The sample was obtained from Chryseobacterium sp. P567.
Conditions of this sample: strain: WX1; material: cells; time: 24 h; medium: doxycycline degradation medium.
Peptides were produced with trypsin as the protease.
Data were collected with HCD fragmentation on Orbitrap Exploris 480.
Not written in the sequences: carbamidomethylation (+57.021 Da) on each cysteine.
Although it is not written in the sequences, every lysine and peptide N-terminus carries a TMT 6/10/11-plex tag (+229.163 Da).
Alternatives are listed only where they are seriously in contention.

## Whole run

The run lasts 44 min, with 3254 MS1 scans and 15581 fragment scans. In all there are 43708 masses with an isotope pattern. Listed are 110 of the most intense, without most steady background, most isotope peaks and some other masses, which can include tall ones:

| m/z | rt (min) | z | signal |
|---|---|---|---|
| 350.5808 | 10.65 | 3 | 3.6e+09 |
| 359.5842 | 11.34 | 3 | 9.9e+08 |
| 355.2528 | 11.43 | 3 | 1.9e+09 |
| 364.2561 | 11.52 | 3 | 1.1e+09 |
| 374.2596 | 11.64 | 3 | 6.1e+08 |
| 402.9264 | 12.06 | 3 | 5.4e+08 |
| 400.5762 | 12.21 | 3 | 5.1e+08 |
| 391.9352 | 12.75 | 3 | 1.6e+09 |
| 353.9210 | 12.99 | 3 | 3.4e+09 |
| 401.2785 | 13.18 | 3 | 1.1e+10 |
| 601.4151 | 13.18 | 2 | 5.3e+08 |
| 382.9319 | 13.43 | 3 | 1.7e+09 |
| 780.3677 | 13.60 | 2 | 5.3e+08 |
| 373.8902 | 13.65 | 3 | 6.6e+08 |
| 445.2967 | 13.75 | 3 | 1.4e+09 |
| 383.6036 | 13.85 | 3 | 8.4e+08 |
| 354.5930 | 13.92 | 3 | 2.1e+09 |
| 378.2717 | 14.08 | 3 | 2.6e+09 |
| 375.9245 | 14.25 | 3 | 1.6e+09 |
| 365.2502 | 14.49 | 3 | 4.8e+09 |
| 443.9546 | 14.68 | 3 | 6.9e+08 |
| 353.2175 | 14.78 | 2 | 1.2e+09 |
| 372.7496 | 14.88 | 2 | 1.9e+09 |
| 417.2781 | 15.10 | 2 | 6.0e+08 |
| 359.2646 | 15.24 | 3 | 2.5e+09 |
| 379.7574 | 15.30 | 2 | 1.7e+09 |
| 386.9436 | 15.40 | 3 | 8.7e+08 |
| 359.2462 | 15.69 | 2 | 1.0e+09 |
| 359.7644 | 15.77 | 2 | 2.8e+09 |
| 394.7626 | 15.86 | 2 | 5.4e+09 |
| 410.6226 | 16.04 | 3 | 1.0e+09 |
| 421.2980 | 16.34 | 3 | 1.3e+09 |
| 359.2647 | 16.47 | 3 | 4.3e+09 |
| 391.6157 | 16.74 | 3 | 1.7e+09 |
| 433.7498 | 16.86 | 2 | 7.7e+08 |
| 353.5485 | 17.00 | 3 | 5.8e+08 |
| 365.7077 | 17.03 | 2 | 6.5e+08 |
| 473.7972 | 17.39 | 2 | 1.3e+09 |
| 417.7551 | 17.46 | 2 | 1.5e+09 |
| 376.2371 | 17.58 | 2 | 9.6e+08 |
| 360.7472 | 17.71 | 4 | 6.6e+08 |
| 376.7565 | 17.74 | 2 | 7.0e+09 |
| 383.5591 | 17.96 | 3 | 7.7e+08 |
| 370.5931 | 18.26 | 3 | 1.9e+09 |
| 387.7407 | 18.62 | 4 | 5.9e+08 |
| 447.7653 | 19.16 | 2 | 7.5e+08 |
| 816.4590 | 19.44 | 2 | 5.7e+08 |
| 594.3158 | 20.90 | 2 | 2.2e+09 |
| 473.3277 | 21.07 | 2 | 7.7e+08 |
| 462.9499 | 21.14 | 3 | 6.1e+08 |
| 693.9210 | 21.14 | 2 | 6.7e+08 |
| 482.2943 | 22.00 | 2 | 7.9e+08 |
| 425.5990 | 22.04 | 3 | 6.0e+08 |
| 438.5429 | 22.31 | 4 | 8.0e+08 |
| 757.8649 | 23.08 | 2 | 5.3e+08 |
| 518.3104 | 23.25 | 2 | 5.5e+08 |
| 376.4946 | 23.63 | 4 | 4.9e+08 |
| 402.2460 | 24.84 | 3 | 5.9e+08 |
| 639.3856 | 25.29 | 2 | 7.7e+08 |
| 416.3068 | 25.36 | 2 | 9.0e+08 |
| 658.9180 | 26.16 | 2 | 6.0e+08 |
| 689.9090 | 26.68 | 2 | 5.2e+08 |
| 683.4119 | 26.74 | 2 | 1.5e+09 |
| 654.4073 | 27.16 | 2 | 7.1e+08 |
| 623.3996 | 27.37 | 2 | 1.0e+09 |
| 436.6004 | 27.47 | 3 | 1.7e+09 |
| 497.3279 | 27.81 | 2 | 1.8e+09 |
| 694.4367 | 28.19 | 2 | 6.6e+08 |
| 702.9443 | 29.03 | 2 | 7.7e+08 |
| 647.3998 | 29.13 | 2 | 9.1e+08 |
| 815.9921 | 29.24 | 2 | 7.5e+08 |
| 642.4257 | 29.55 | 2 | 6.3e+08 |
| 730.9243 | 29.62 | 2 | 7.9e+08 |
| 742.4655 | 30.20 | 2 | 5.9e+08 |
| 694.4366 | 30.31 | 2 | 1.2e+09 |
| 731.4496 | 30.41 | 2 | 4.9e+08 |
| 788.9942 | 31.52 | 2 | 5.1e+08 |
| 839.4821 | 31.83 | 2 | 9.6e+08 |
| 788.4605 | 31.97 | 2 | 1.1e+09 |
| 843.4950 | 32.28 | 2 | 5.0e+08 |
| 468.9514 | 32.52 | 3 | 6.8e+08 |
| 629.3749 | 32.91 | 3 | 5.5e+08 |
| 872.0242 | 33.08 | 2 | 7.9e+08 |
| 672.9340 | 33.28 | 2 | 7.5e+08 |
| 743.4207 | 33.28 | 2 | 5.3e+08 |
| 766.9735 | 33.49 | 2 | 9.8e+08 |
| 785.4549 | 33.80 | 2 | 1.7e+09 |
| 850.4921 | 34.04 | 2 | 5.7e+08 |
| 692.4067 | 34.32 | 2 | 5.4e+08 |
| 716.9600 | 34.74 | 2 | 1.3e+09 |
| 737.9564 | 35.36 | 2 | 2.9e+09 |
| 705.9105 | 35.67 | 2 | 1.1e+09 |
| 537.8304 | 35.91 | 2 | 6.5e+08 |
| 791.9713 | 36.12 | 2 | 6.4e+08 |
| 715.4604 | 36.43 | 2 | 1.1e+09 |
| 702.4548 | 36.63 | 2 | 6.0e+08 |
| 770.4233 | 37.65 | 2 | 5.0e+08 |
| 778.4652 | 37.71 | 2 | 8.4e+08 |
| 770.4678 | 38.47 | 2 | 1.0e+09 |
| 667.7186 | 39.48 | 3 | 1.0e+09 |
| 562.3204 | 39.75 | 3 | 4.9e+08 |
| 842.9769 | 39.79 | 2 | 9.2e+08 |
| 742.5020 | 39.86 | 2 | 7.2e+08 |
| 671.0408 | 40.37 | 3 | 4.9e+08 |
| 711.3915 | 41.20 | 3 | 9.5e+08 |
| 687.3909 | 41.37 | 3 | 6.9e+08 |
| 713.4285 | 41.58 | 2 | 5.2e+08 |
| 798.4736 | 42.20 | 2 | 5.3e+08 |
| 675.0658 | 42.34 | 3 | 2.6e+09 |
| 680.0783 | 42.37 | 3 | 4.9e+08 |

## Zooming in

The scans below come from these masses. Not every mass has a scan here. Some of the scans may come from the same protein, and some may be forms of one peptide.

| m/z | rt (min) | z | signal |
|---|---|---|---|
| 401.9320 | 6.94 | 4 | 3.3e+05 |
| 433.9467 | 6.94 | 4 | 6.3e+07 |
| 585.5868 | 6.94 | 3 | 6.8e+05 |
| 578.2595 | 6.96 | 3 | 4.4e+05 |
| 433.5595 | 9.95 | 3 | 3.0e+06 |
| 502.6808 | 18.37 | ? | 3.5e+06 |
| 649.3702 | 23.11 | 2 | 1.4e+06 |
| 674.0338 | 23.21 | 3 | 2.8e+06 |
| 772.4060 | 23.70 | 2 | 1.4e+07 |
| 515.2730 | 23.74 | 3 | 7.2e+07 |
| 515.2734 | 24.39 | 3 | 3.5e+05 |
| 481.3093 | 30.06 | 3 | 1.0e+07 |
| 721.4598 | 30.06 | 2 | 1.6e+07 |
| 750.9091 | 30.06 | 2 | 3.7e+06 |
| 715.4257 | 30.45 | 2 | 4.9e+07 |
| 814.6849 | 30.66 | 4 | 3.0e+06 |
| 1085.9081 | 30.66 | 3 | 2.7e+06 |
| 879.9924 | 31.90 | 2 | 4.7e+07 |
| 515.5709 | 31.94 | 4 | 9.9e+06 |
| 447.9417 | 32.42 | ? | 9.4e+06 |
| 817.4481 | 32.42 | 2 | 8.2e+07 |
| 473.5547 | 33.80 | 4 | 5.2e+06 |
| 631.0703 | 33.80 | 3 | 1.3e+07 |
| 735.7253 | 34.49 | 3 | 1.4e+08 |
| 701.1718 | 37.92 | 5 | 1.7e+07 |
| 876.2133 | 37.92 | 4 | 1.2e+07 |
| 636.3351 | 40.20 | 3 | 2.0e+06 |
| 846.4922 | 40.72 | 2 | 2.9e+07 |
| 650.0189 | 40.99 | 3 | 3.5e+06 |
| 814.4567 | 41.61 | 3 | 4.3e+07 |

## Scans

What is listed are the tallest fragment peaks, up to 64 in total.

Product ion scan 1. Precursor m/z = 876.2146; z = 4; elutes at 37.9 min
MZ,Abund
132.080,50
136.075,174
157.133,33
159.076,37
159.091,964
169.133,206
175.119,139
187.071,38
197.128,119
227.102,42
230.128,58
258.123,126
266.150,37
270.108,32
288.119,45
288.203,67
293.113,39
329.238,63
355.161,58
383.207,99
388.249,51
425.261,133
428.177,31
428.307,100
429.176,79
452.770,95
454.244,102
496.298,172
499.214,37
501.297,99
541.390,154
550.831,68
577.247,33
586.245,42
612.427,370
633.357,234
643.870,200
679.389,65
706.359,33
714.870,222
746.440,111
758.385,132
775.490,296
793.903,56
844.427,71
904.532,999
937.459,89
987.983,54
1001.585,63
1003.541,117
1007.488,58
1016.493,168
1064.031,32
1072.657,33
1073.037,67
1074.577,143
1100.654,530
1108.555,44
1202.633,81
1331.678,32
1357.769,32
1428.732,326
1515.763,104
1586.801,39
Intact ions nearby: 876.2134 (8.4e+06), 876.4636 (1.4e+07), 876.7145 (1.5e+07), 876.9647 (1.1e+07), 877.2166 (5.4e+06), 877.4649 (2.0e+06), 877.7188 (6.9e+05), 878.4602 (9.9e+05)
Interpretation: VVIAYEPVWAIGTGETASPEQAQEIHAHIR
ID confidence: very strong, 99%
From: Triosephosphate isomerase (tpiA, A0A4U8VS84, Chryseobacterium indologenes)
Labelled peaks: 904.532 b6, 159.091 immonium W, 1100.654 b8, 612.427 b4, 1428.732 y12, 775.490 b5, 633.357 y5, 714.870 y12++, 169.133 internal PV-CO, 136.075 immonium Y, 496.298 y4, 1016.493 y19++, 541.390 b3, 1074.577 y9, 175.119 y1, 425.261 y3, 758.385 y13++, 258.123 internal WA, 197.128 internal PV, 1003.541 y8, 746.440 y6, 1515.763 y13, 454.244 internal PVWA, 428.307 b2, 383.207 internal PVW, 937.459 y17++, 1202.633 y10, 844.427 y15++, 1073.037 y20++, 288.203 y2, 1001.585 b7, 329.238 b1, 1007.488 y19-H2O++, 230.128 internal WA-CO, 355.161 internal PEQ, 793.903 y14++, 987.983 y18++, 288.119 internal TGE, 1108.555 y21++, 227.102 internal EP, 1586.801 y14, 293.113 internal YE, 187.071 internal GE, 159.076 internal GT, 706.359 y12-NH3++, 1072.657 a8, 1331.678 y11, 1357.769 b10, 1064.031 y20-H2O++, 270.108 internal TGE-H2O

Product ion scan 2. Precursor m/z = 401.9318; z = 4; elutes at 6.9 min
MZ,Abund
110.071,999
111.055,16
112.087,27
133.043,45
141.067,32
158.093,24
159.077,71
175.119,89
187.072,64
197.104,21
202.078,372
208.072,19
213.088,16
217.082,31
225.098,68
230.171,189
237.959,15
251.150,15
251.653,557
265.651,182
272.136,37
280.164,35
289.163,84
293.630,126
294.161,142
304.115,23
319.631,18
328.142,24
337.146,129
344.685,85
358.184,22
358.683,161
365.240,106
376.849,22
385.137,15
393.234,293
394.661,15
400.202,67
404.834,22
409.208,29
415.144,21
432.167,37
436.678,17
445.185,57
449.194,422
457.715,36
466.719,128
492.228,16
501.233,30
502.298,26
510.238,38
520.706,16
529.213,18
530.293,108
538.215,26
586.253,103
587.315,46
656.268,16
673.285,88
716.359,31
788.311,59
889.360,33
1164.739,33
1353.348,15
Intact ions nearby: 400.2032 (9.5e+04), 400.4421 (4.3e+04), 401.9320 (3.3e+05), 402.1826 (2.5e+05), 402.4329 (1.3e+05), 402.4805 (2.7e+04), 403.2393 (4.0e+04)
Interpretation: YHGETDSHCNR
ID confidence: very strong, 99%
From: Triosephosphate isomerase (tpiA, A0A4U8VS84, Chryseobacterium indologenes)
Labelled peaks: 110.071 immonium H, 449.194 y3, 393.234 b1, 230.171 tag ion, 265.651 b2++, 358.683 b4++, 294.161 b3++, 337.146 y5++, 466.719 b6++, 293.630 y4++, 530.293 b2, 365.240 a1, 586.253 y4, 175.119 y1, 673.285 y5, 289.163 y2, 159.077 internal GE-CO, 225.098 y3++, 400.202 b5-H2O++, 187.072 internal GE, 788.311 y6, 445.185 y7++, 587.315 b3, 133.043 immonium C(cam), 510.238 b7++, 432.167 y3-NH3, 272.136 y2-NH3, 457.715 b6-H2O++, 889.360 y7, 716.359 b4, 217.082 internal TD, 501.233 b7-H2O++, 409.208 b5++, 112.087 immonium R-NH3, 538.215 y9++, 502.298 a2, 328.142 y5-H2O++, 158.093 y1-NH3, 304.115 internal TDS, 404.834 y10+++, 529.213 y9-H2O++, 394.661 y6++

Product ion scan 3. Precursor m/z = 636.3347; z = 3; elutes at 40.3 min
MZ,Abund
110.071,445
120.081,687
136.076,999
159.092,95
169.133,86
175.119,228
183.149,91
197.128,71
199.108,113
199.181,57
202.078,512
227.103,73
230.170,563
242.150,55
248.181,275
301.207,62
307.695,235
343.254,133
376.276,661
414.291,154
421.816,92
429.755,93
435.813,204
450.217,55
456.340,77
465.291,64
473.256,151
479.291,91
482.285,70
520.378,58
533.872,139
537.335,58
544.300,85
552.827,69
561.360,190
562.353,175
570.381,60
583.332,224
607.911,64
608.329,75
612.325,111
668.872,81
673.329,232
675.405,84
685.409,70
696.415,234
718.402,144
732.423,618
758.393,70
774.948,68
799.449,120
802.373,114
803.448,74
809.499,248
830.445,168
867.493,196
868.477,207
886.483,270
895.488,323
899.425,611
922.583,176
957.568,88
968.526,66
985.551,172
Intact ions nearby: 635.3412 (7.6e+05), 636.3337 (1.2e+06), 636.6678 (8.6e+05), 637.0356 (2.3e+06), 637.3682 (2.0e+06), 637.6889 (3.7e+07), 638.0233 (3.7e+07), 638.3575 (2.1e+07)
Interpretation: ALFNGYIPESTYFR
ID confidence: very strong, 99%
From: Biotin/lipoyl-binding protein (EU348_02920, A0A411DIS1, Chryseobacterium indologenes)
Labelled peaks: 136.076 immonium Y, 120.081 immonium F, 732.423 b5, 899.425 y7, 230.170 tag ion, 895.488 b6, 673.329 y5, 175.119 y1, 867.493 a6, 561.360 b3, 414.291 b2, 802.373 y6, 675.405 b4, 301.207 b1, 450.217 y7++

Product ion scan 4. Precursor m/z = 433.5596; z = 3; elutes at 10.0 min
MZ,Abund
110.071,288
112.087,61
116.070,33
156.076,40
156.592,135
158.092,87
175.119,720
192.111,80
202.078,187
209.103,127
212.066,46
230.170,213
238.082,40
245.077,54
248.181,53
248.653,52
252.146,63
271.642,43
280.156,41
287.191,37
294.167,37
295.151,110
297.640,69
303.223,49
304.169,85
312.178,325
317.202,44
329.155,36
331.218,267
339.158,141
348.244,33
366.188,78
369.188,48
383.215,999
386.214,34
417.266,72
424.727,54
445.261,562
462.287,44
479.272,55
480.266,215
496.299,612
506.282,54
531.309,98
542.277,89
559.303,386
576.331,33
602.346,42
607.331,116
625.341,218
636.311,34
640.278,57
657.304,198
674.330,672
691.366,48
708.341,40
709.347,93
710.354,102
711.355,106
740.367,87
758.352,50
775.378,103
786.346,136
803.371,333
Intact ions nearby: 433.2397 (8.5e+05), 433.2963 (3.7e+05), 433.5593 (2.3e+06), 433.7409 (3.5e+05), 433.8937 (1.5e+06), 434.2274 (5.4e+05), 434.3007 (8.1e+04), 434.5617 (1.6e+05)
Interpretation: TNNDELAHR
ID confidence: very strong, 99%
From: DegT/DnrJ/EryC1/StrS family aminotransferase (EG352_00270, A0AAD0YS62, Chryseobacterium indologenes)
Labelled peaks: 383.215 y3, 175.119 y1, 674.330 b4, 496.299 y4, 445.261 b2, 559.303 b3, 803.371 b5, 312.178 y2, 110.071 immonium H, 331.218 b1, 625.341 y5, 230.170 tag ion, 657.304 b4-NH3, 786.346 b5-NH3, 156.592 y2++, 209.103 internal AH, 607.331 y5-H2O, 295.151 y2-NH3, 775.378 a5, 531.309 a3, 542.277 b3-NH3, 158.092 y1-NH3, 740.367 y6, 304.169 y5-H2O++, 192.111 y3++, 366.188 y3-NH3, 417.266 a2, 112.087 immonium R-NH3, 479.272 y4-NH3, 245.077 internal DE, 248.653 y4++, 303.223 a1, 294.167 y2-H2O

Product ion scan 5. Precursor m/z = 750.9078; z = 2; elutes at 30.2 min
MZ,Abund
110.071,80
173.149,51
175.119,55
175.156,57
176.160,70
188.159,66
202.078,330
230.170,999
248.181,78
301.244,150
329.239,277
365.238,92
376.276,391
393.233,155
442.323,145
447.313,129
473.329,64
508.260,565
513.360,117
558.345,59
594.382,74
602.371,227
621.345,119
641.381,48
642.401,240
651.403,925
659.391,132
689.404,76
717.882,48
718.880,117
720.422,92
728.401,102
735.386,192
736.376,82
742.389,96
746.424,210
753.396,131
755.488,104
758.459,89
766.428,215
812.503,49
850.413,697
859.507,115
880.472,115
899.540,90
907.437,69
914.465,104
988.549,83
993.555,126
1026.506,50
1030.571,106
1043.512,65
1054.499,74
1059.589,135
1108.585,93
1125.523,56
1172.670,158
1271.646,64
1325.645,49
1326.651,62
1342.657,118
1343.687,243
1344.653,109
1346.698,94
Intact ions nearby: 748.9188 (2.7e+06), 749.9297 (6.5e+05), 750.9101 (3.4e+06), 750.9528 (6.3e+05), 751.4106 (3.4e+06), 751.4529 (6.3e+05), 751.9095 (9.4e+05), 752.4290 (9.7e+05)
Interpretation: YDLNN(deam)GFAK
ID confidence: very strong, 99%
From: Glycoside hydrolase family 97 protein (EU348_09380, A0A411DLZ4, Chryseobacterium indologenes)
Labelled peaks: 230.170 tag ion, 651.403 y4, 850.413 b5, 508.260 b2, 376.276 y1, 766.428 y5, 735.386 b4, 393.233 b1, 447.313 y2, 993.555 y7, 621.345 b3, 880.472 y6, 742.389 parent-NH3++, 1108.585 y8, 365.238 a1, 594.382 y3, 1054.499 b7, 907.437 b6, 1026.506 a7

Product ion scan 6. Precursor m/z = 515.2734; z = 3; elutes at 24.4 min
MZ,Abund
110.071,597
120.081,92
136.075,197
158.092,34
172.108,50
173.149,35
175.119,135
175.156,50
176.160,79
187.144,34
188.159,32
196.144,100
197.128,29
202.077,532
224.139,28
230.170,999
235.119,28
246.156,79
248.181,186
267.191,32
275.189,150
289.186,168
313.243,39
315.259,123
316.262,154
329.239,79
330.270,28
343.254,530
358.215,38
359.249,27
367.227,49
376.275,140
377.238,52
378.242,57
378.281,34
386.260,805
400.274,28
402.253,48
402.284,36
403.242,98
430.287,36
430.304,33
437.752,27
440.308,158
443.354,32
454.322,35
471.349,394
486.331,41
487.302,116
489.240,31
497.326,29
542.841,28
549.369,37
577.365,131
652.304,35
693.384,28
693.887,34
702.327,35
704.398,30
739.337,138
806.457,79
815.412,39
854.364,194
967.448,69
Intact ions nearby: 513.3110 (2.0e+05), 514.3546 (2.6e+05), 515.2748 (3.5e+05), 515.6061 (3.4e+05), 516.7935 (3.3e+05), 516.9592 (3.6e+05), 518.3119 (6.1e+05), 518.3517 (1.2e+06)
Interpretation: LPHLDSYNEAR
ID confidence: very strong, 99%
From: DegT/DnrJ/EryC1/StrS family aminotransferase (EG352_00270, A0AAD0YS62, Chryseobacterium indologenes)
Labelled peaks: 230.170 tag ion, 110.071 immonium H, 343.254 b1, 136.075 immonium Y, 854.364 y7, 289.186 b3++, 440.308 b2, 739.337 y6, 175.119 y1, 577.365 b3, 315.259 a1, 403.242 b5++, 246.156 y2, 967.448 y8, 549.369 a3, 652.304 y5, 158.092 y1-NH3, 489.240 y4, 437.752 b6-H2O++

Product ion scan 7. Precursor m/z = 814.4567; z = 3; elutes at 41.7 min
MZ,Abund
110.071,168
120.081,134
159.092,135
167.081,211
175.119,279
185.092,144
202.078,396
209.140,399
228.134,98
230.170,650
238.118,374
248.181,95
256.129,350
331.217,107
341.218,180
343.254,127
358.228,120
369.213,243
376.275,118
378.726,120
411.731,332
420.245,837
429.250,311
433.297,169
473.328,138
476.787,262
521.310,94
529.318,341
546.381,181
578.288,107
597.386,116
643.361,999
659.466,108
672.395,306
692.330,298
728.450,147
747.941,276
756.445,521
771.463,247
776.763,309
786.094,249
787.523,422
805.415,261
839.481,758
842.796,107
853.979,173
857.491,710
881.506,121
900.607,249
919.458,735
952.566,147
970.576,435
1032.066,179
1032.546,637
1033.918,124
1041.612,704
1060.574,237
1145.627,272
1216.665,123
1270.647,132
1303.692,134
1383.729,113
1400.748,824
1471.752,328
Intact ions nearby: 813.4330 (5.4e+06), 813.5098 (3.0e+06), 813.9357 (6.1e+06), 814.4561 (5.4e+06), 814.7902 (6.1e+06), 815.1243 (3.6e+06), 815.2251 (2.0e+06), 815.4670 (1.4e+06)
Interpretation: IADNITIAPSALINLNTNSTR
ID confidence: very strong, 99%
From: Type IX secretion system membrane protein PorP/SprF (EU348_14020, A0A411DPK8, Chryseobacterium indologenes)
Labelled peaks: 643.361 b4, 1400.748 y13, 839.481 b6-H2O, 919.458 y8, 857.491 b6, 1041.612 b8, 230.170 tag ion, 1032.546 y9, 756.445 b5, 970.576 b7, 238.118 internal APS-H2O, 256.129 internal APS, 529.318 b3, 692.330 y6, 175.119 y1, 1145.627 y10, 805.415 y7, 369.213 internal IAPS, 167.081 internal PS-H2O, 341.218 internal LIN, 728.450 a5, 952.566 b7-H2O, 185.092 internal PS, 1303.692 y12, 343.254 b1, 1216.665 y11, 1383.729 y13-NH3, 578.288 y5, 228.134 internal NI

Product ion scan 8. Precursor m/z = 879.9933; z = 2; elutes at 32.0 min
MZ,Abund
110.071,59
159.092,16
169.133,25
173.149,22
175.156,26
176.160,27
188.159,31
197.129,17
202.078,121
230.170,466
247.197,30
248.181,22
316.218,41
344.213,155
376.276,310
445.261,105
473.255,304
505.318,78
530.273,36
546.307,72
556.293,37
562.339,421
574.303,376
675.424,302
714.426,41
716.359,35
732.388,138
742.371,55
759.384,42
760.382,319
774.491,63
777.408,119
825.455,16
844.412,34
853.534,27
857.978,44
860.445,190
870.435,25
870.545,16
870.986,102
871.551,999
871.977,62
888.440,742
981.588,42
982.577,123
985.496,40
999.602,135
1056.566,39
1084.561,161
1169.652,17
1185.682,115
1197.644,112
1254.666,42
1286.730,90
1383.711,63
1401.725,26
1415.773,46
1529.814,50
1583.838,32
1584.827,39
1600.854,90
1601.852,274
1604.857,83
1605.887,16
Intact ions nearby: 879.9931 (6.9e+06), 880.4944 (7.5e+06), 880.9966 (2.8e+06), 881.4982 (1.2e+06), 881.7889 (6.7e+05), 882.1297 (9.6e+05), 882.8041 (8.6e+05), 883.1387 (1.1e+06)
Interpretation: NETWQPVLGEK
ID confidence: very strong, 99%
From: Glycoside hydrolase family 97 protein (EU348_09380, A0A411DLZ4, Chryseobacterium indologenes)
Labelled peaks: 871.551 y6, 888.440 b5, 230.170 tag ion, 562.339 y3, 574.303 b3, 760.382 b4, 376.276 y1, 473.255 b2, 675.424 y4, 860.445 a5, 1084.561 b7, 344.213 b1, 732.388 a4, 999.602 y7, 982.577 y7-NH3, 1185.682 y8, 1197.644 b8, 445.261 a2, 870.986 parent-H2O++, 1286.730 y9, 505.318 y2, 546.307 a3, 774.491 y5, 1383.711 b10, 742.371 b4-H2O, 1415.773 y10, 1254.666 b9, 981.588 y7-H2O, 316.218 a1, 985.496 b6, 1056.566 a7, 556.293 b3-H2O, 853.534 y6-H2O, 870.435 b5-H2O, 169.133 internal PV-CO, 1169.652 a8, 197.129 internal PV, 159.092 immonium W

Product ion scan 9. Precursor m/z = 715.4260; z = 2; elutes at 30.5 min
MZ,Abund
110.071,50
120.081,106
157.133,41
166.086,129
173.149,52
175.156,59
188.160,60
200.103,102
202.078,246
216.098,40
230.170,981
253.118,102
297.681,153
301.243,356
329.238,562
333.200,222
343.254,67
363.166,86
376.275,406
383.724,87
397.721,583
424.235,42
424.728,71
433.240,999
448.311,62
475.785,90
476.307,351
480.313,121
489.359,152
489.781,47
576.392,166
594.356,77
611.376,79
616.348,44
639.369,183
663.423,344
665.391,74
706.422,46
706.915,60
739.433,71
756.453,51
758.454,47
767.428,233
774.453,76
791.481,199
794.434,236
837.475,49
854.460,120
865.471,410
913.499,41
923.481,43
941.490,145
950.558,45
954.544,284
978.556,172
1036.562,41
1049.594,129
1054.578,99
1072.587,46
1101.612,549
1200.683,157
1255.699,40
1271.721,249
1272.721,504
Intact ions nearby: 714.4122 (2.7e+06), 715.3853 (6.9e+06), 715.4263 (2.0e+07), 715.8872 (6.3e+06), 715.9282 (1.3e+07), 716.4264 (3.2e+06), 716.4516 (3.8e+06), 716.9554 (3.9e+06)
Interpretation: VFYQSSLK
ID confidence: very strong, 99%
From: YceI family protein (EU348_16195, A0A411DQM5, Chryseobacterium indologenes)
Labelled peaks: 230.170 tag ion, 329.238 b1, 1101.612 y7, 376.275 y1, 301.243 a1, 476.307 b2, 663.423 y4, 954.544 y6, 767.428 b4, 791.481 y5, 639.369 b3, 576.392 y3, 489.359 y2, 941.490 b6, 854.460 b5, 120.081 immonium F, 1054.578 b7, 611.376 a3, 774.453 y5-NH3, 739.433 a4, 448.311 a2, 706.915 parent-NH3++, 706.422 parent-H2O++, 923.481 b6-H2O, 1036.562 b7-H2O, 913.499 a6, 216.098 internal QS

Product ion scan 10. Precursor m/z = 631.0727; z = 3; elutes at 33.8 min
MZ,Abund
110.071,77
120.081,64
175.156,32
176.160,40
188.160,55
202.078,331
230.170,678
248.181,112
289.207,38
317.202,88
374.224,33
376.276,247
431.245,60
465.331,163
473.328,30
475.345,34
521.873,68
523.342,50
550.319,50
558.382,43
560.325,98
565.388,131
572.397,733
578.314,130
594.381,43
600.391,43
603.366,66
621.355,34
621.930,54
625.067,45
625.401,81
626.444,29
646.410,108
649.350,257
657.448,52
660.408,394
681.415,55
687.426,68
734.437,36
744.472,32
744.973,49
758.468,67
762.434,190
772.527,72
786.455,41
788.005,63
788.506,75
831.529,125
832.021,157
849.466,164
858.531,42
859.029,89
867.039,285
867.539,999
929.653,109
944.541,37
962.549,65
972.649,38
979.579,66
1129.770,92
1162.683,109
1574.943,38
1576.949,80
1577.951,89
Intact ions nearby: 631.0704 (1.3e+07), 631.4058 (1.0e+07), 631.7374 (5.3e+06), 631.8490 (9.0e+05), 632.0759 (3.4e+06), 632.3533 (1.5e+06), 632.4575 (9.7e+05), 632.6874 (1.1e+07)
Interpretation: SGGFAISIKPVK
ID confidence: very strong, 99%
From: Glycoside hydrolase family 97 protein (EU348_09380, A0A411DLZ4, Chryseobacterium indologenes)
Labelled peaks: 572.397 y3, 230.170 tag ion, 660.408 b9++, 649.350 b5, 376.276 y1, 762.434 b6, 849.466 b7, 465.331 y4++, 565.388 y6++, 578.314 b4, 929.653 y4, 1129.770 y6, 317.202 b1, 625.401 parent-NH3+++, 788.506 y11++ isotope, 521.873 y5++, 758.468 b11++, 962.549 b8, 120.081 immonium F, 788.005 y11++, 431.245 b3, 621.930 y7++, 657.448 y8++, 550.319 a4, 625.067 parent-H2O+++, 558.382 internal SIK, 289.207 a1, 944.541 b8-H2O, 734.437 a6, 475.345 y2, 621.355 a5, 374.224 b2

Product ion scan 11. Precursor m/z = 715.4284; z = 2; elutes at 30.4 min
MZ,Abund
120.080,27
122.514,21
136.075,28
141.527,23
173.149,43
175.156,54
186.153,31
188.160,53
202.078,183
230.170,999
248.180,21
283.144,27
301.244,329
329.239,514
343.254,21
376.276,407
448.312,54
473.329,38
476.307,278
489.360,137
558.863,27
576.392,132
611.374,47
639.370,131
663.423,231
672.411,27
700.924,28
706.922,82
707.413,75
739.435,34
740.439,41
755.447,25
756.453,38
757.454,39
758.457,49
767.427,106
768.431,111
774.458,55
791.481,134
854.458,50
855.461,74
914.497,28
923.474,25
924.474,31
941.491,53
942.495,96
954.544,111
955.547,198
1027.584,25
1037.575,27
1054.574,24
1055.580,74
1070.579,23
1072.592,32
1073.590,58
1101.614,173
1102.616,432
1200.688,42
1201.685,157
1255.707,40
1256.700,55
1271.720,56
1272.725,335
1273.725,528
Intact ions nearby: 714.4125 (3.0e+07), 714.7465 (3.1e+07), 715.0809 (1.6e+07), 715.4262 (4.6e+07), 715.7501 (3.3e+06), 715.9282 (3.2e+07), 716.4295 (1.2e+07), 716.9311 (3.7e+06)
Same precursor as scan 9 and at about the same time. The peaks in common include that scan's b7, y1, y2, y3, y4, y5, y6 and y7.
Interpretation: VFYQSSLK
ID confidence: very strong, 99%
From: YceI family protein (EU348_16195, A0A411DQM5, Chryseobacterium indologenes)
Labelled peaks: 230.170 tag ion, 329.239 b1, 376.276 y1, 301.244 a1, 476.307 b2, 663.423 y4, 1101.614 y7, 489.360 y2, 791.481 y5, 576.392 y3, 639.370 b3, 954.544 y6, 767.427 b4, 774.458 y5-NH3, 448.312 a2, 941.491 b6, 854.458 b5, 611.374 a3, 739.435 a4, 924.474 b6-NH3, 136.075 immonium Y, 120.080 immonium F, 923.474 b6-H2O, 1054.574 b7

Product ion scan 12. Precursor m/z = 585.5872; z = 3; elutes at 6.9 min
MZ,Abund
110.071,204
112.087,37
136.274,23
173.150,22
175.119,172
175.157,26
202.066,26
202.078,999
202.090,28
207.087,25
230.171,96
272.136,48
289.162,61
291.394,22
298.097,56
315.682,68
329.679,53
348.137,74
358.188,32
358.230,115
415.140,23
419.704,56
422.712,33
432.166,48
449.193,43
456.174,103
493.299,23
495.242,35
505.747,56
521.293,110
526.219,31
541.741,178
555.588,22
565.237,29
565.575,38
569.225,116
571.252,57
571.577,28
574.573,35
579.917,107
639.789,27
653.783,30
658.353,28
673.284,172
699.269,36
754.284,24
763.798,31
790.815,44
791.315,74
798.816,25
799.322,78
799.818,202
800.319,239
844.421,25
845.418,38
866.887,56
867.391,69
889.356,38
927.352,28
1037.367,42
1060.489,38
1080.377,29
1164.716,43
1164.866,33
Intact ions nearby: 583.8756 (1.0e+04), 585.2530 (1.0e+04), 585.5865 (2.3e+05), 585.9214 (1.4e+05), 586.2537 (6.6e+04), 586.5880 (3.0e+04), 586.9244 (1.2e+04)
Relative to scan 2, the neutral mass is about 150.04 Da heavier. The two peak together, so the shorter may have broken off the longer in the ion source. Shared peaks include scan 2's y1, y2, y3 and y5. Shifted by that mass, divided by the ion's charge: that scan's b6++ to 541.741 (b7++ here).
Interpretation: QYHGETDSHCNR with a sodium ion in place of a proton (+21.982 Da); the site is not settled
ID confidence: strong, 90%
From: Triosephosphate isomerase (tpiA, A0A4U8VS84, Chryseobacterium indologenes)
Labelled peaks: 110.071 immonium H, 541.741 b7++, 175.119 y1, 673.284 y5, 569.225 y4-NH3, 358.230 b1, 521.293 b2, 579.917 parent-NH3+++, 456.174 y7++, 230.171 tag ion, 289.162 y2, 329.679 b3++, 272.136 y2-NH3, 432.166 y3-NH3, 449.193 y3, 112.087 immonium R-NH3, 699.269 y11++, 422.712 b5++, 358.188 b4++, 653.783 b9++, 1080.377 y9-NH3, 658.353 b3, 844.421 b5, 493.299 a2

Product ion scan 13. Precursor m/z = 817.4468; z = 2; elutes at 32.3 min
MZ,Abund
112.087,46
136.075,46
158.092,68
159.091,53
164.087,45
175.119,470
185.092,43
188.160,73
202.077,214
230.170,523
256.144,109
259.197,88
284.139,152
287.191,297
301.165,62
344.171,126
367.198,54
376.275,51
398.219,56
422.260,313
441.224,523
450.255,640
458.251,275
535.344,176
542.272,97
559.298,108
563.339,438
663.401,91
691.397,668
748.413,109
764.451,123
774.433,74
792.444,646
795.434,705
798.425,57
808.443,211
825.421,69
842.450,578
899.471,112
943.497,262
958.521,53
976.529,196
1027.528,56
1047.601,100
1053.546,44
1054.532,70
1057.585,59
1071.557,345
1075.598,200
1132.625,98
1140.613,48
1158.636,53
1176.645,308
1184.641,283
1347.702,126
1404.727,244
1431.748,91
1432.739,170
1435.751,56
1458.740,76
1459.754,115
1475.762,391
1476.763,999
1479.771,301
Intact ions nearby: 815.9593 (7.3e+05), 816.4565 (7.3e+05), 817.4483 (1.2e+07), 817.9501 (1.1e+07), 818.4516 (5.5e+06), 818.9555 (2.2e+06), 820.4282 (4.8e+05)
Interpretation: GYIQTPSVTPWR
ID confidence: very strong, 99%
From: Glycoside hydrolase family 97 protein (EU348_09380, A0A411DLZ4, Chryseobacterium indologenes)
Labelled peaks: 691.397 b4, 792.444 b5, 450.255 b2, 842.450 y7, 230.170 tag ion, 441.224 y3-NH3, 175.119 y1, 563.339 b3, 1071.557 y9, 422.260 a2, 1176.645 b9, 287.191 b1, 1184.641 y10, 458.251 y3, 943.497 y8, 808.443 parent-H2O++, 1075.598 b8, 976.529 b7, 535.344 a3, 284.139 internal PW, 1347.702 y11, 344.171 y2-NH3, 764.451 a5, 256.144 internal PW-CO, 559.298 y4, 1047.601 a8, 542.272 y4-NH3, 663.401 a4, 259.197 a1, 774.433 b5-H2O, 1054.532 y9-NH3, 825.421 y7-NH3, 158.092 y1-NH3, 1057.585 b8-H2O, 958.521 b7-H2O, 1158.636 b9-H2O, 159.091 immonium W, 136.075 immonium Y, 112.087 immonium R-NH3, 1053.546 y9-H2O, 185.092 internal PS

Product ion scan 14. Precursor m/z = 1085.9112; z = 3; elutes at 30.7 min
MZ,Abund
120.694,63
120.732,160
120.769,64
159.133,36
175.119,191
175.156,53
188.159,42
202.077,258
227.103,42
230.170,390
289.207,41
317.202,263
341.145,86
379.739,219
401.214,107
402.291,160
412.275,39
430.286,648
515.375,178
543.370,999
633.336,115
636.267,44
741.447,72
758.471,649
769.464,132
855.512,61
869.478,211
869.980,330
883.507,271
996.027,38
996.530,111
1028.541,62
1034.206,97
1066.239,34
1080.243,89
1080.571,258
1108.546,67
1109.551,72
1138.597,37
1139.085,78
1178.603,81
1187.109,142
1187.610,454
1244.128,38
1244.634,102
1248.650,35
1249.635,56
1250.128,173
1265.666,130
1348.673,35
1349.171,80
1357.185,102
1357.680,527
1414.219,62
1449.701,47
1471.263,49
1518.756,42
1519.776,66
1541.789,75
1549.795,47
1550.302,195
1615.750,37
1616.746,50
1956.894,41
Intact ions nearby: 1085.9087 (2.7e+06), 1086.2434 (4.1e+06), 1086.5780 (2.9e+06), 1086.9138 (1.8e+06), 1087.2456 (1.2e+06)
Interpretation: SLLPENPPYYDKDQYTDKPER
ID confidence: very strong, 99%
From: GTPase Era (era, A0A411DTE3, Chryseobacterium indologenes)
Labelled peaks: 543.370 b3, 758.471 y4, 430.286 b2, 230.170 tag ion, 869.980 y10++ isotope, 883.507 b6, 317.202 b1, 379.739 y4++, 869.478 y10++, 175.119 y1, 515.375 a3, 402.291 a2, 1187.109 y15++, 769.464 b5, 1265.666 y8, 633.336 y8++, 401.214 y3, 1244.634 y16++ isotope, 1357.185 y18++, 341.145 internal PEN, 1178.603 y15-NH3++, 1349.171 y18-NH3++ isotope, 741.447 y4-NH3, 855.512 a6, 1249.635 b17++, 636.267 internal PPYYD, 227.103 internal PE, 1518.756 b11, 289.207 a1, 412.275 b2-H2O, 996.027 b13++, 1244.128 y16++, 1348.673 y18-NH3++, 1248.650 y8-NH3

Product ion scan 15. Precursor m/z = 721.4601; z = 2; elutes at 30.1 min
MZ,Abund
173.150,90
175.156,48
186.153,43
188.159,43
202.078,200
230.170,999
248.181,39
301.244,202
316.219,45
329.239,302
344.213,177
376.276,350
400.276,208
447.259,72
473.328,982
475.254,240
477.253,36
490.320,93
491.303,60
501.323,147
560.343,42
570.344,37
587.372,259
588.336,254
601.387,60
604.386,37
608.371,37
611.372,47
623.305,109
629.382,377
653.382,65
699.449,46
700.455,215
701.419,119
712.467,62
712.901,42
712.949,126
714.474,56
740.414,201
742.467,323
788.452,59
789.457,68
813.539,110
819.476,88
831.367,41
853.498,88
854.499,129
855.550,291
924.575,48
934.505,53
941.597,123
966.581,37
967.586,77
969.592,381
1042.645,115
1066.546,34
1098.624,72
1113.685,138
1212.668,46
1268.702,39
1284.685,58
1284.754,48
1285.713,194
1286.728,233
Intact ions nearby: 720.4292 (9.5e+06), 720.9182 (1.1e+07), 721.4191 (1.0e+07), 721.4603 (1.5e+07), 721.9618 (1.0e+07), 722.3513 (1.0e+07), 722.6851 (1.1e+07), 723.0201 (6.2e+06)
Interpretation: VATQILNPK
ID confidence: very strong, 99%
From: Uncharacterized protein (EU348_12405, A0A411DNS6, Chryseobacterium indologenes)
Labelled peaks: 230.170 tag ion, 473.328 y2, 969.592 b7, 629.382 b4, 376.276 y1, 742.467 b5, 329.239 b1, 855.550 b6, 587.372 y3, 700.455 y4, 400.276 b2, 301.244 a1, 501.323 b3, 1113.685 y8, 712.949 parent-NH3++, 941.597 y6, 1042.645 y7, 813.539 y5, 601.387 a4, 714.474 a5, 924.575 y6-NH3, 611.372 b4-H2O, 570.344 y3-NH3

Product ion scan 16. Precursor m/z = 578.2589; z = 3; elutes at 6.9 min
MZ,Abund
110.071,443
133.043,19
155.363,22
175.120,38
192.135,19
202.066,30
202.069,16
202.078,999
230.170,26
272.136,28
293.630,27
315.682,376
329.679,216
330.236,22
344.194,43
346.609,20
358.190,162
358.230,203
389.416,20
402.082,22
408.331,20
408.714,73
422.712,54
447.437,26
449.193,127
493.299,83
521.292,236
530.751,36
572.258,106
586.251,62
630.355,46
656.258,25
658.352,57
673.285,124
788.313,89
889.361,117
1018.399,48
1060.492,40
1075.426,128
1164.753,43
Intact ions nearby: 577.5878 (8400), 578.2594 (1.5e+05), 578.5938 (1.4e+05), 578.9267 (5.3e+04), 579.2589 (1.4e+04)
Compared with scan 12, the neutral mass is about 21.98 Da lighter. Shared peaks include scan 12's b2, b3, b3++, b4++, b5++, y1, y3 and y5. Moved by the same mass, divided by the ion's charge: scan 12's b7++ to 530.751.
Interpretation: QYHGETDSHCNR
ID confidence: very strong, 99%
From: Triosephosphate isomerase (tpiA, A0A4U8VS84, Chryseobacterium indologenes)
Labelled peaks: 110.071 immonium H, 521.292 b2, 329.679 b3++, 358.230 b1, 358.190 b4++, 1075.426 y9, 449.193 y3, 673.285 y5, 889.361 y7, 572.258 parent-H2O+++, 788.313 y6, 493.299 a2, 586.251 y4, 658.352 b3, 422.712 b5++, 1018.399 y8, 630.355 a3, 1060.492 b7, 175.120 y1, 530.751 b7++, 272.136 y2-NH3, 293.630 y4++, 230.170 tag ion, 656.258 y5-NH3, 330.236 a1, 133.043 immonium C(cam)

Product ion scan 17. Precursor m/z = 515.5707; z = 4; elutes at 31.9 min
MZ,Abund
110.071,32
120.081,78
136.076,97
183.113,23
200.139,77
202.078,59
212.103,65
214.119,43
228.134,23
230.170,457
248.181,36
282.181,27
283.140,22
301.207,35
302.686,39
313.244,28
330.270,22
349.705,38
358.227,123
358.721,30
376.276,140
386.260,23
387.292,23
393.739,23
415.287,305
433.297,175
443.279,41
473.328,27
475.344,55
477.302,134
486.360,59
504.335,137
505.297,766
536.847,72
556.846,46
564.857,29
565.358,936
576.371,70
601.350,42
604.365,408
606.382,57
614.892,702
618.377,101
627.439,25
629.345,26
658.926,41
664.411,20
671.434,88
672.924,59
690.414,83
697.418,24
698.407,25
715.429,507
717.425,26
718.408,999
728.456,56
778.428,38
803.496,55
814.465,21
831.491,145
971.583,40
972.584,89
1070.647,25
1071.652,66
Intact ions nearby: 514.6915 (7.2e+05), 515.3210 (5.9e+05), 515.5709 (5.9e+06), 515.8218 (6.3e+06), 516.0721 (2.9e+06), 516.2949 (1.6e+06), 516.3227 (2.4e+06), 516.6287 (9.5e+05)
Interpretation: AGFVNIVGKPNAGK
ID confidence: very strong, 99%
From: GTPase Era (era, A0A411DTE3, Chryseobacterium indologenes)
Labelled peaks: 718.408 b5, 565.358 y7++, 505.297 b3, 614.892 y8++, 715.429 y5, 230.170 tag ion, 604.365 b4, 415.287 y2-H2O, 433.297 y2, 831.491 b6, 376.276 y1, 504.335 y3, 477.302 a3, 358.227 b2, 618.377 y4, 671.434 y9++, 690.414 a5, 120.081 immonium F, 200.139 internal NI-CO, 536.847 y6++, 576.371 a4, 212.103 internal PN, 672.924 b9++, 606.382 y8-NH3++, 728.456 y10++, 803.496 a6, 556.846 y7-NH3++, 214.119 internal VN, 601.350 y4-NH3, 349.705 y5-NH3++, 301.207 b1, 627.439 internal IVGK, 698.407 y5-NH3, 228.134 internal NI, 283.140 internal PNA, 814.465 b6-NH3, 664.411 b9-NH3++

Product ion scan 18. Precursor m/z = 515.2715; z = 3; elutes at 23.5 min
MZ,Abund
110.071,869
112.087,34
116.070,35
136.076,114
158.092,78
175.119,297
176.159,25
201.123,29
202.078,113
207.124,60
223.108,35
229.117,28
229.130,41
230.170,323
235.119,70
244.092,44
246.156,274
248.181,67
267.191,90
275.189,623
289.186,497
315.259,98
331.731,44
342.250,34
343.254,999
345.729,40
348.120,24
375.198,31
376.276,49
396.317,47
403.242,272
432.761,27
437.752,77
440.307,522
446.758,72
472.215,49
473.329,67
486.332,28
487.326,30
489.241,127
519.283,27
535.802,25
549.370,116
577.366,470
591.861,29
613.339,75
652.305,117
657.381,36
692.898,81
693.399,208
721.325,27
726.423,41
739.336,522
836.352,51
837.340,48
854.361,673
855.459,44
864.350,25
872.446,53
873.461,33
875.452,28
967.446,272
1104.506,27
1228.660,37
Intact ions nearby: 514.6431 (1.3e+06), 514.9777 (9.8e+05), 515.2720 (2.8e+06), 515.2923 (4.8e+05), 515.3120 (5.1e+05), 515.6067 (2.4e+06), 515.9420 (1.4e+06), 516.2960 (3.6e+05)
Same precursor as scan 6. The peaks in common include that scan's b5++, y1, y2, y4, y5, y6, y7 and y8.
Interpretation: LPHLDSYNEAR
ID confidence: very strong, 99%
From: DegT/DnrJ/EryC1/StrS family aminotransferase (EG352_00270, A0AAD0YS62, Chryseobacterium indologenes)
Labelled peaks: 343.254 b1, 110.071 immonium H, 854.361 y7, 739.336 y6, 440.307 b2, 289.186 b3++, 577.366 b3, 230.170 tag ion, 175.119 y1, 246.156 y2, 403.242 b5++, 967.446 y8, 489.241 y4, 652.305 y5, 549.370 a3, 136.076 immonium Y, 315.259 a1, 158.092 y1-NH3, 437.752 b6-H2O++, 446.758 b6++, 235.119 internal PH, 207.124 internal PH-CO, 836.352 y7-H2O, 472.215 y4-NH3, 837.340 y7-NH3, 244.092 internal NE, 229.130 y2-NH3, 345.729 b4++, 112.087 immonium R-NH3, 375.198 y3, 201.123 internal LD-CO, 229.117 internal LD, 721.325 y6-H2O, 1104.506 y9, 519.283 b7-H2O++

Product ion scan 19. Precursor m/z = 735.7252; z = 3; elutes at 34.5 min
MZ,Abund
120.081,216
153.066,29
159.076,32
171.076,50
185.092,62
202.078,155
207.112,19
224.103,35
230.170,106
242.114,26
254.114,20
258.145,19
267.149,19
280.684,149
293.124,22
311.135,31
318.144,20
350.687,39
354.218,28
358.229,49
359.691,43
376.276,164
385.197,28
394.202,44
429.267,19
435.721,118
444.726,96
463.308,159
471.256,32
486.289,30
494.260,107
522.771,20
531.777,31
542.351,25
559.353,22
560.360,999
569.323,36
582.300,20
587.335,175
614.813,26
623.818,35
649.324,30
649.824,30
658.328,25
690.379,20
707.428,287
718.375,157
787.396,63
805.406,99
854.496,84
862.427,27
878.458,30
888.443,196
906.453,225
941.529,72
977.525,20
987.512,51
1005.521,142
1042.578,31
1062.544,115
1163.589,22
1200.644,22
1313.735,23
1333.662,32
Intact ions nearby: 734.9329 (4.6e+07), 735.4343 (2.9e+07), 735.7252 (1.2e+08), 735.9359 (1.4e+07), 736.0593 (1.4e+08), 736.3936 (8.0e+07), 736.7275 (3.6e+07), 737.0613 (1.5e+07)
Interpretation: QAGTMSTVGTTSFFPSK
ID confidence: very strong, 99%
From: DegT/DnrJ/EryC1/StrS family aminotransferase (EG352_00270, A0AAD0YS62, Chryseobacterium indologenes)
Labelled peaks: 560.360 y3, 707.428 y4, 906.453 b7, 120.081 immonium F, 888.443 b7-H2O, 587.335 b4, 376.276 y1, 463.308 y2, 718.375 b5, 280.684 y3++, 1005.521 b8, 1062.544 b9, 230.170 tag ion, 805.406 b6, 854.496 y5, 941.529 y6, 787.396 b6-H2O, 185.092 internal PS, 987.512 b8-H2O, 358.229 b1, 569.323 b4-H2O, 159.076 internal GT, 1333.662 b12-H2O, 1042.578 y7, 486.289 b3, 878.458 a7, 354.218 y4++, 542.351 y3-H2O, 1163.589 b10, 1200.644 y9, 690.379 a5, 977.525 a8, 429.267 b2, 258.145 internal TVG

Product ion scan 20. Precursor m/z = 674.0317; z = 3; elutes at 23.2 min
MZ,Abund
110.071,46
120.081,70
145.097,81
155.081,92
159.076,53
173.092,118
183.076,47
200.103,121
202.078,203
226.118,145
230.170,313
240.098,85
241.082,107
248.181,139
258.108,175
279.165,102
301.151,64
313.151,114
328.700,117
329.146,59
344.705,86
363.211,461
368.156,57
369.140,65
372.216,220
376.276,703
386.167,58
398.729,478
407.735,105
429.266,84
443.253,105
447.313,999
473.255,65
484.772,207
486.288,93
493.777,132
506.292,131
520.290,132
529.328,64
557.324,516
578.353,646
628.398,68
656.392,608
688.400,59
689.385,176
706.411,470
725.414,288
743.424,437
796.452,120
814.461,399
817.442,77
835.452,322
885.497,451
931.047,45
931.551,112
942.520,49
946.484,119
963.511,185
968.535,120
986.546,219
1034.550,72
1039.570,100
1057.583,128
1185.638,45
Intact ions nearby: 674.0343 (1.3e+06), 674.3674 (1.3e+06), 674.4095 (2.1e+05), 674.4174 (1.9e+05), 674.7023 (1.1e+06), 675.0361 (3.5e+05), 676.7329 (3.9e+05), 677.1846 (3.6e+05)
Interpretation: AQGAVSAATAQEQMAK
ID confidence: very strong, 99%
From: Biotin/lipoyl-binding protein (EU348_02920, A0A411DIS1, Chryseobacterium indologenes)
Labelled peaks: 447.313 y2, 376.276 y1, 578.353 y3, 656.392 b5, 557.324 b4, 706.411 y4, 885.497 b8, 743.424 b6, 814.461 b7, 835.452 y5, 230.170 tag ion, 725.414 b6-H2O, 986.546 b9, 963.511 y6, 689.385 y4-NH3, 258.108 internal QE, 1057.583 b10, 200.103 internal AQ, 796.452 b7-H2O, 968.535 b9-H2O, 946.484 y6-NH3, 173.092 internal AT, 1039.570 b10-H2O, 486.288 b3, 155.081 internal AT-H2O, 240.098 internal QE-H2O, 429.266 b2, 145.097 internal AT-CO, 817.442 y5-H2O, 1034.550 y7, 628.398 a5, 473.255 y6-H2O++, 301.151 internal TAQ, 529.328 a4, 688.400 y4-H2O, 329.146 internal AQE, 386.167 internal QEQ, 368.156 internal QEQ-H2O, 159.076 internal SA, 1185.638 b11

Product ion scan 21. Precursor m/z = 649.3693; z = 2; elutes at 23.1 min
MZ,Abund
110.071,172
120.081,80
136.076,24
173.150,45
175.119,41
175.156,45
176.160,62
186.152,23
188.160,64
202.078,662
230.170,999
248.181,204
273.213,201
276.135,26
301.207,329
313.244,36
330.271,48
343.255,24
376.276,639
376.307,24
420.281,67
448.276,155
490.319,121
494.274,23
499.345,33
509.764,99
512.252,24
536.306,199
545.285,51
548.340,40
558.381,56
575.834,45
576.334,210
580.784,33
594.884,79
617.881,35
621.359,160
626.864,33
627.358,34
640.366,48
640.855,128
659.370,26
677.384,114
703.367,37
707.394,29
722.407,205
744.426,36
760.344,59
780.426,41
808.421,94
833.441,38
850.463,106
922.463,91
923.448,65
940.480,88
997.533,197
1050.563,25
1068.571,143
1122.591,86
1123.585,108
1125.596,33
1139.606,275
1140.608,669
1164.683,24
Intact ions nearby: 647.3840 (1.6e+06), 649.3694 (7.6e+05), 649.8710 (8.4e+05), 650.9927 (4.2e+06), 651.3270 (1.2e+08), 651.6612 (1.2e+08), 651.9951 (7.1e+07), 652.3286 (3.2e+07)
Interpretation: AFQTMNK
ID confidence: very strong, 99%
From: Glycoside hydrolase family 97 protein (EU348_09380, A0A411DLZ4, Chryseobacterium indologenes)
Labelled peaks: 230.170 tag ion, 376.276 y1, 301.207 b1, 576.334 b3, 722.407 y4, 273.213 a1, 997.533 y6, 621.359 y3, 448.276 b2, 640.855 parent-NH3++, 490.319 y2, 677.384 b4, 850.463 y5, 808.421 b5, 922.463 b6, 120.081 immonium F, 420.281 a2, 640.366 parent-H2O++, 780.426 a5, 548.340 a3, 833.441 y5-NH3, 659.370 b4-H2O

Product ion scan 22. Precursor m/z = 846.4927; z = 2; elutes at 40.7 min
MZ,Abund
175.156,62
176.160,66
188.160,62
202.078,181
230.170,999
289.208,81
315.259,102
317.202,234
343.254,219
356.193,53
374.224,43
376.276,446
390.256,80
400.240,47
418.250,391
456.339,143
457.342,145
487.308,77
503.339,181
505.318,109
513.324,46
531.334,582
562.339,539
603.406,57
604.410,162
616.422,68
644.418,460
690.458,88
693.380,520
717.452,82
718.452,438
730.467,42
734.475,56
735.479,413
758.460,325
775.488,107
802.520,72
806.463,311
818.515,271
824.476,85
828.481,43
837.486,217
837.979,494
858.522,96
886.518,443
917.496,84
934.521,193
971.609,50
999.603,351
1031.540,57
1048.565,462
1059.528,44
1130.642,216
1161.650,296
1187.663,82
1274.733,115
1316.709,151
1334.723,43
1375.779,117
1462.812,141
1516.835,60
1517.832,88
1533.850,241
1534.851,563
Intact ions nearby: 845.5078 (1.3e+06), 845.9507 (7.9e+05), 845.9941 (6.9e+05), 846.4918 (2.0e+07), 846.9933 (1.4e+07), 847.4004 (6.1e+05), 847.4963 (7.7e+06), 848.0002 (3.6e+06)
Interpretation: STLLNQLMGEK
ID confidence: very strong, 99%
From: GTPase Era (era, A0A411DTE3, Chryseobacterium indologenes)
Labelled peaks: 230.170 tag ion, 531.334 b3, 562.339 y3, 693.380 y4, 837.979 parent-NH3++, 1048.565 y7, 644.418 b4, 376.276 y1, 886.518 b6, 418.250 b2, 999.603 b7, 758.460 b5, 806.463 y5, 1161.650 y8, 317.202 b1, 837.486 parent-H2O++, 1130.642 b8, 934.521 y6, 503.339 a3, 1316.709 b10, 1375.779 y10, 1274.733 y9, 505.318 y2, 858.522 a6, 917.496 y6-NH3, 1187.663 b9, 289.208 a1, 390.256 a2, 487.308 y2-H2O, 616.422 a4, 1031.540 y7-NH3, 356.193 internal LNQ, 971.609 a7, 400.240 b2-H2O, 513.324 b3-H2O, 730.467 a5

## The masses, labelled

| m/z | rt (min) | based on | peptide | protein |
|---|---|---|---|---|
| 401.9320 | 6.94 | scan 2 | YHGETDSHCNR | tpiA |
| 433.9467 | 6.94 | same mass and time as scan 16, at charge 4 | QYHGETDSHCNR | tpiA |
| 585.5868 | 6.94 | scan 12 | QYHGETDSHCNR plus a sodium ion in place of a proton (+21.982 Da), site not determined | tpiA |
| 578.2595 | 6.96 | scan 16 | QYHGETDSHCNR | tpiA |
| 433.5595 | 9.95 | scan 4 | TNNDELAHR | DegT/DnrJ/EryC1/StrS family aminotransferase (A0AAD0YS62) |
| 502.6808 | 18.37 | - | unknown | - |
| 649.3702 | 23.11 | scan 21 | AFQTMNK | Glycoside hydrolase family 97 protein (A0A411DLZ4) |
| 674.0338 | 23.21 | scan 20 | AQGAVSAATAQEQMAK | Biotin/lipoyl-binding protein (A0A411DIS1) |
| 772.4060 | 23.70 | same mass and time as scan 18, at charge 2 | LPHLDSYNEAR | DegT/DnrJ/EryC1/StrS family aminotransferase (A0AAD0YS62) |
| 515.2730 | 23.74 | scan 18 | LPHLDSYNEAR | DegT/DnrJ/EryC1/StrS family aminotransferase (A0AAD0YS62) |
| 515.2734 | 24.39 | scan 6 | LPHLDSYNEAR | DegT/DnrJ/EryC1/StrS family aminotransferase (A0AAD0YS62) |
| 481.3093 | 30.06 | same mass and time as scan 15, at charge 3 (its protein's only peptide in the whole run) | VATQILNPK | Uncharacterized protein (A0A411DNS6) (rests on one peptide) |
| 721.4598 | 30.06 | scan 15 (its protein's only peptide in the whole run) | VATQILNPK | Uncharacterized protein (A0A411DNS6) (rests on one peptide) |
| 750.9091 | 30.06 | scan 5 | YDLNN(deam)GFAK | Glycoside hydrolase family 97 protein (A0A411DLZ4) |
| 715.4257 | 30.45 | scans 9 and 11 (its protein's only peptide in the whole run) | VFYQSSLK | YceI family protein (A0A411DQM5) (rests on one peptide) |
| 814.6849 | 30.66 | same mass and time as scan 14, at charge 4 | SLLPENPPYYDKDQYTDKPER | era |
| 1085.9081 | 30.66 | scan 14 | SLLPENPPYYDKDQYTDKPER | era |
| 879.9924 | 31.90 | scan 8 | NETWQPVLGEK | Glycoside hydrolase family 97 protein (A0A411DLZ4) |
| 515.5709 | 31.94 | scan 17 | AGFVNIVGKPNAGK | era |
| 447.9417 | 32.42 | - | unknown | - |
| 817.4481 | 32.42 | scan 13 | GYIQTPSVTPWR | Glycoside hydrolase family 97 protein (A0A411DLZ4) |
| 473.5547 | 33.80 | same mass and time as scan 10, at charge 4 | SGGFAISIKPVK | Glycoside hydrolase family 97 protein (A0A411DLZ4) |
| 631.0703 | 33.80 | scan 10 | SGGFAISIKPVK | Glycoside hydrolase family 97 protein (A0A411DLZ4) |
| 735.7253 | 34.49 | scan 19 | QAGTMSTVGTTSFFPSK | DegT/DnrJ/EryC1/StrS family aminotransferase (A0AAD0YS62) |
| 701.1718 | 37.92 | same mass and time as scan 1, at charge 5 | VVIAYEPVWAIGTGETASPEQAQEIHAHIR | tpiA |
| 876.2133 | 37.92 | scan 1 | VVIAYEPVWAIGTGETASPEQAQEIHAHIR | tpiA |
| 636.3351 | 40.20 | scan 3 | ALFNGYIPESTYFR | Biotin/lipoyl-binding protein (A0A411DIS1) |
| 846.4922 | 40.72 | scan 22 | STLLNQLMGEK | era |
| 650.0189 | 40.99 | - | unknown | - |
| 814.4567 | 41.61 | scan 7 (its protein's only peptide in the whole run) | IADNITIAPSALINLNTNSTR | Type IX secretion system membrane protein PorP/SprF (A0A411DPK8) (rests on one peptide) |

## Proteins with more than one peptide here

- Scans 1, 2, 12 and 16: 3 peptides of Triosephosphate isomerase (tpiA, A0A4U8VS84, Chryseobacterium indologenes). These scans cover residues 101-112 and 163-192 of its 252 residues.
- Scans 3 and 20: 2 peptides of Biotin/lipoyl-binding protein (EU348_02920, A0A411DIS1, Chryseobacterium indologenes). These scans cover residues 79-94 and 223-236 of its 318 residues.
- Scans 4, 6, 18 and 19: 3 peptides of DegT/DnrJ/EryC1/StrS family aminotransferase (EG352_00270, A0AAD0YS62, Chryseobacterium indologenes). These scans cover residues 176-192, 205-213 and 249-259 of its 374 residues.
- Scans 5, 8, 10, 13 and 21: 5 peptides of Glycoside hydrolase family 97 protein (EU348_09380, A0A411DLZ4, Chryseobacterium indologenes). These scans cover residues 82-90, 99-109, 271-282, 445-451 and 707-718 of its 718 residues.
- Scans 14, 17 and 22: 3 peptides of GTPase Era (era, A0A411DTE3, Chryseobacterium indologenes). These scans cover residues 4-28 and 165-185 of its 291 residues.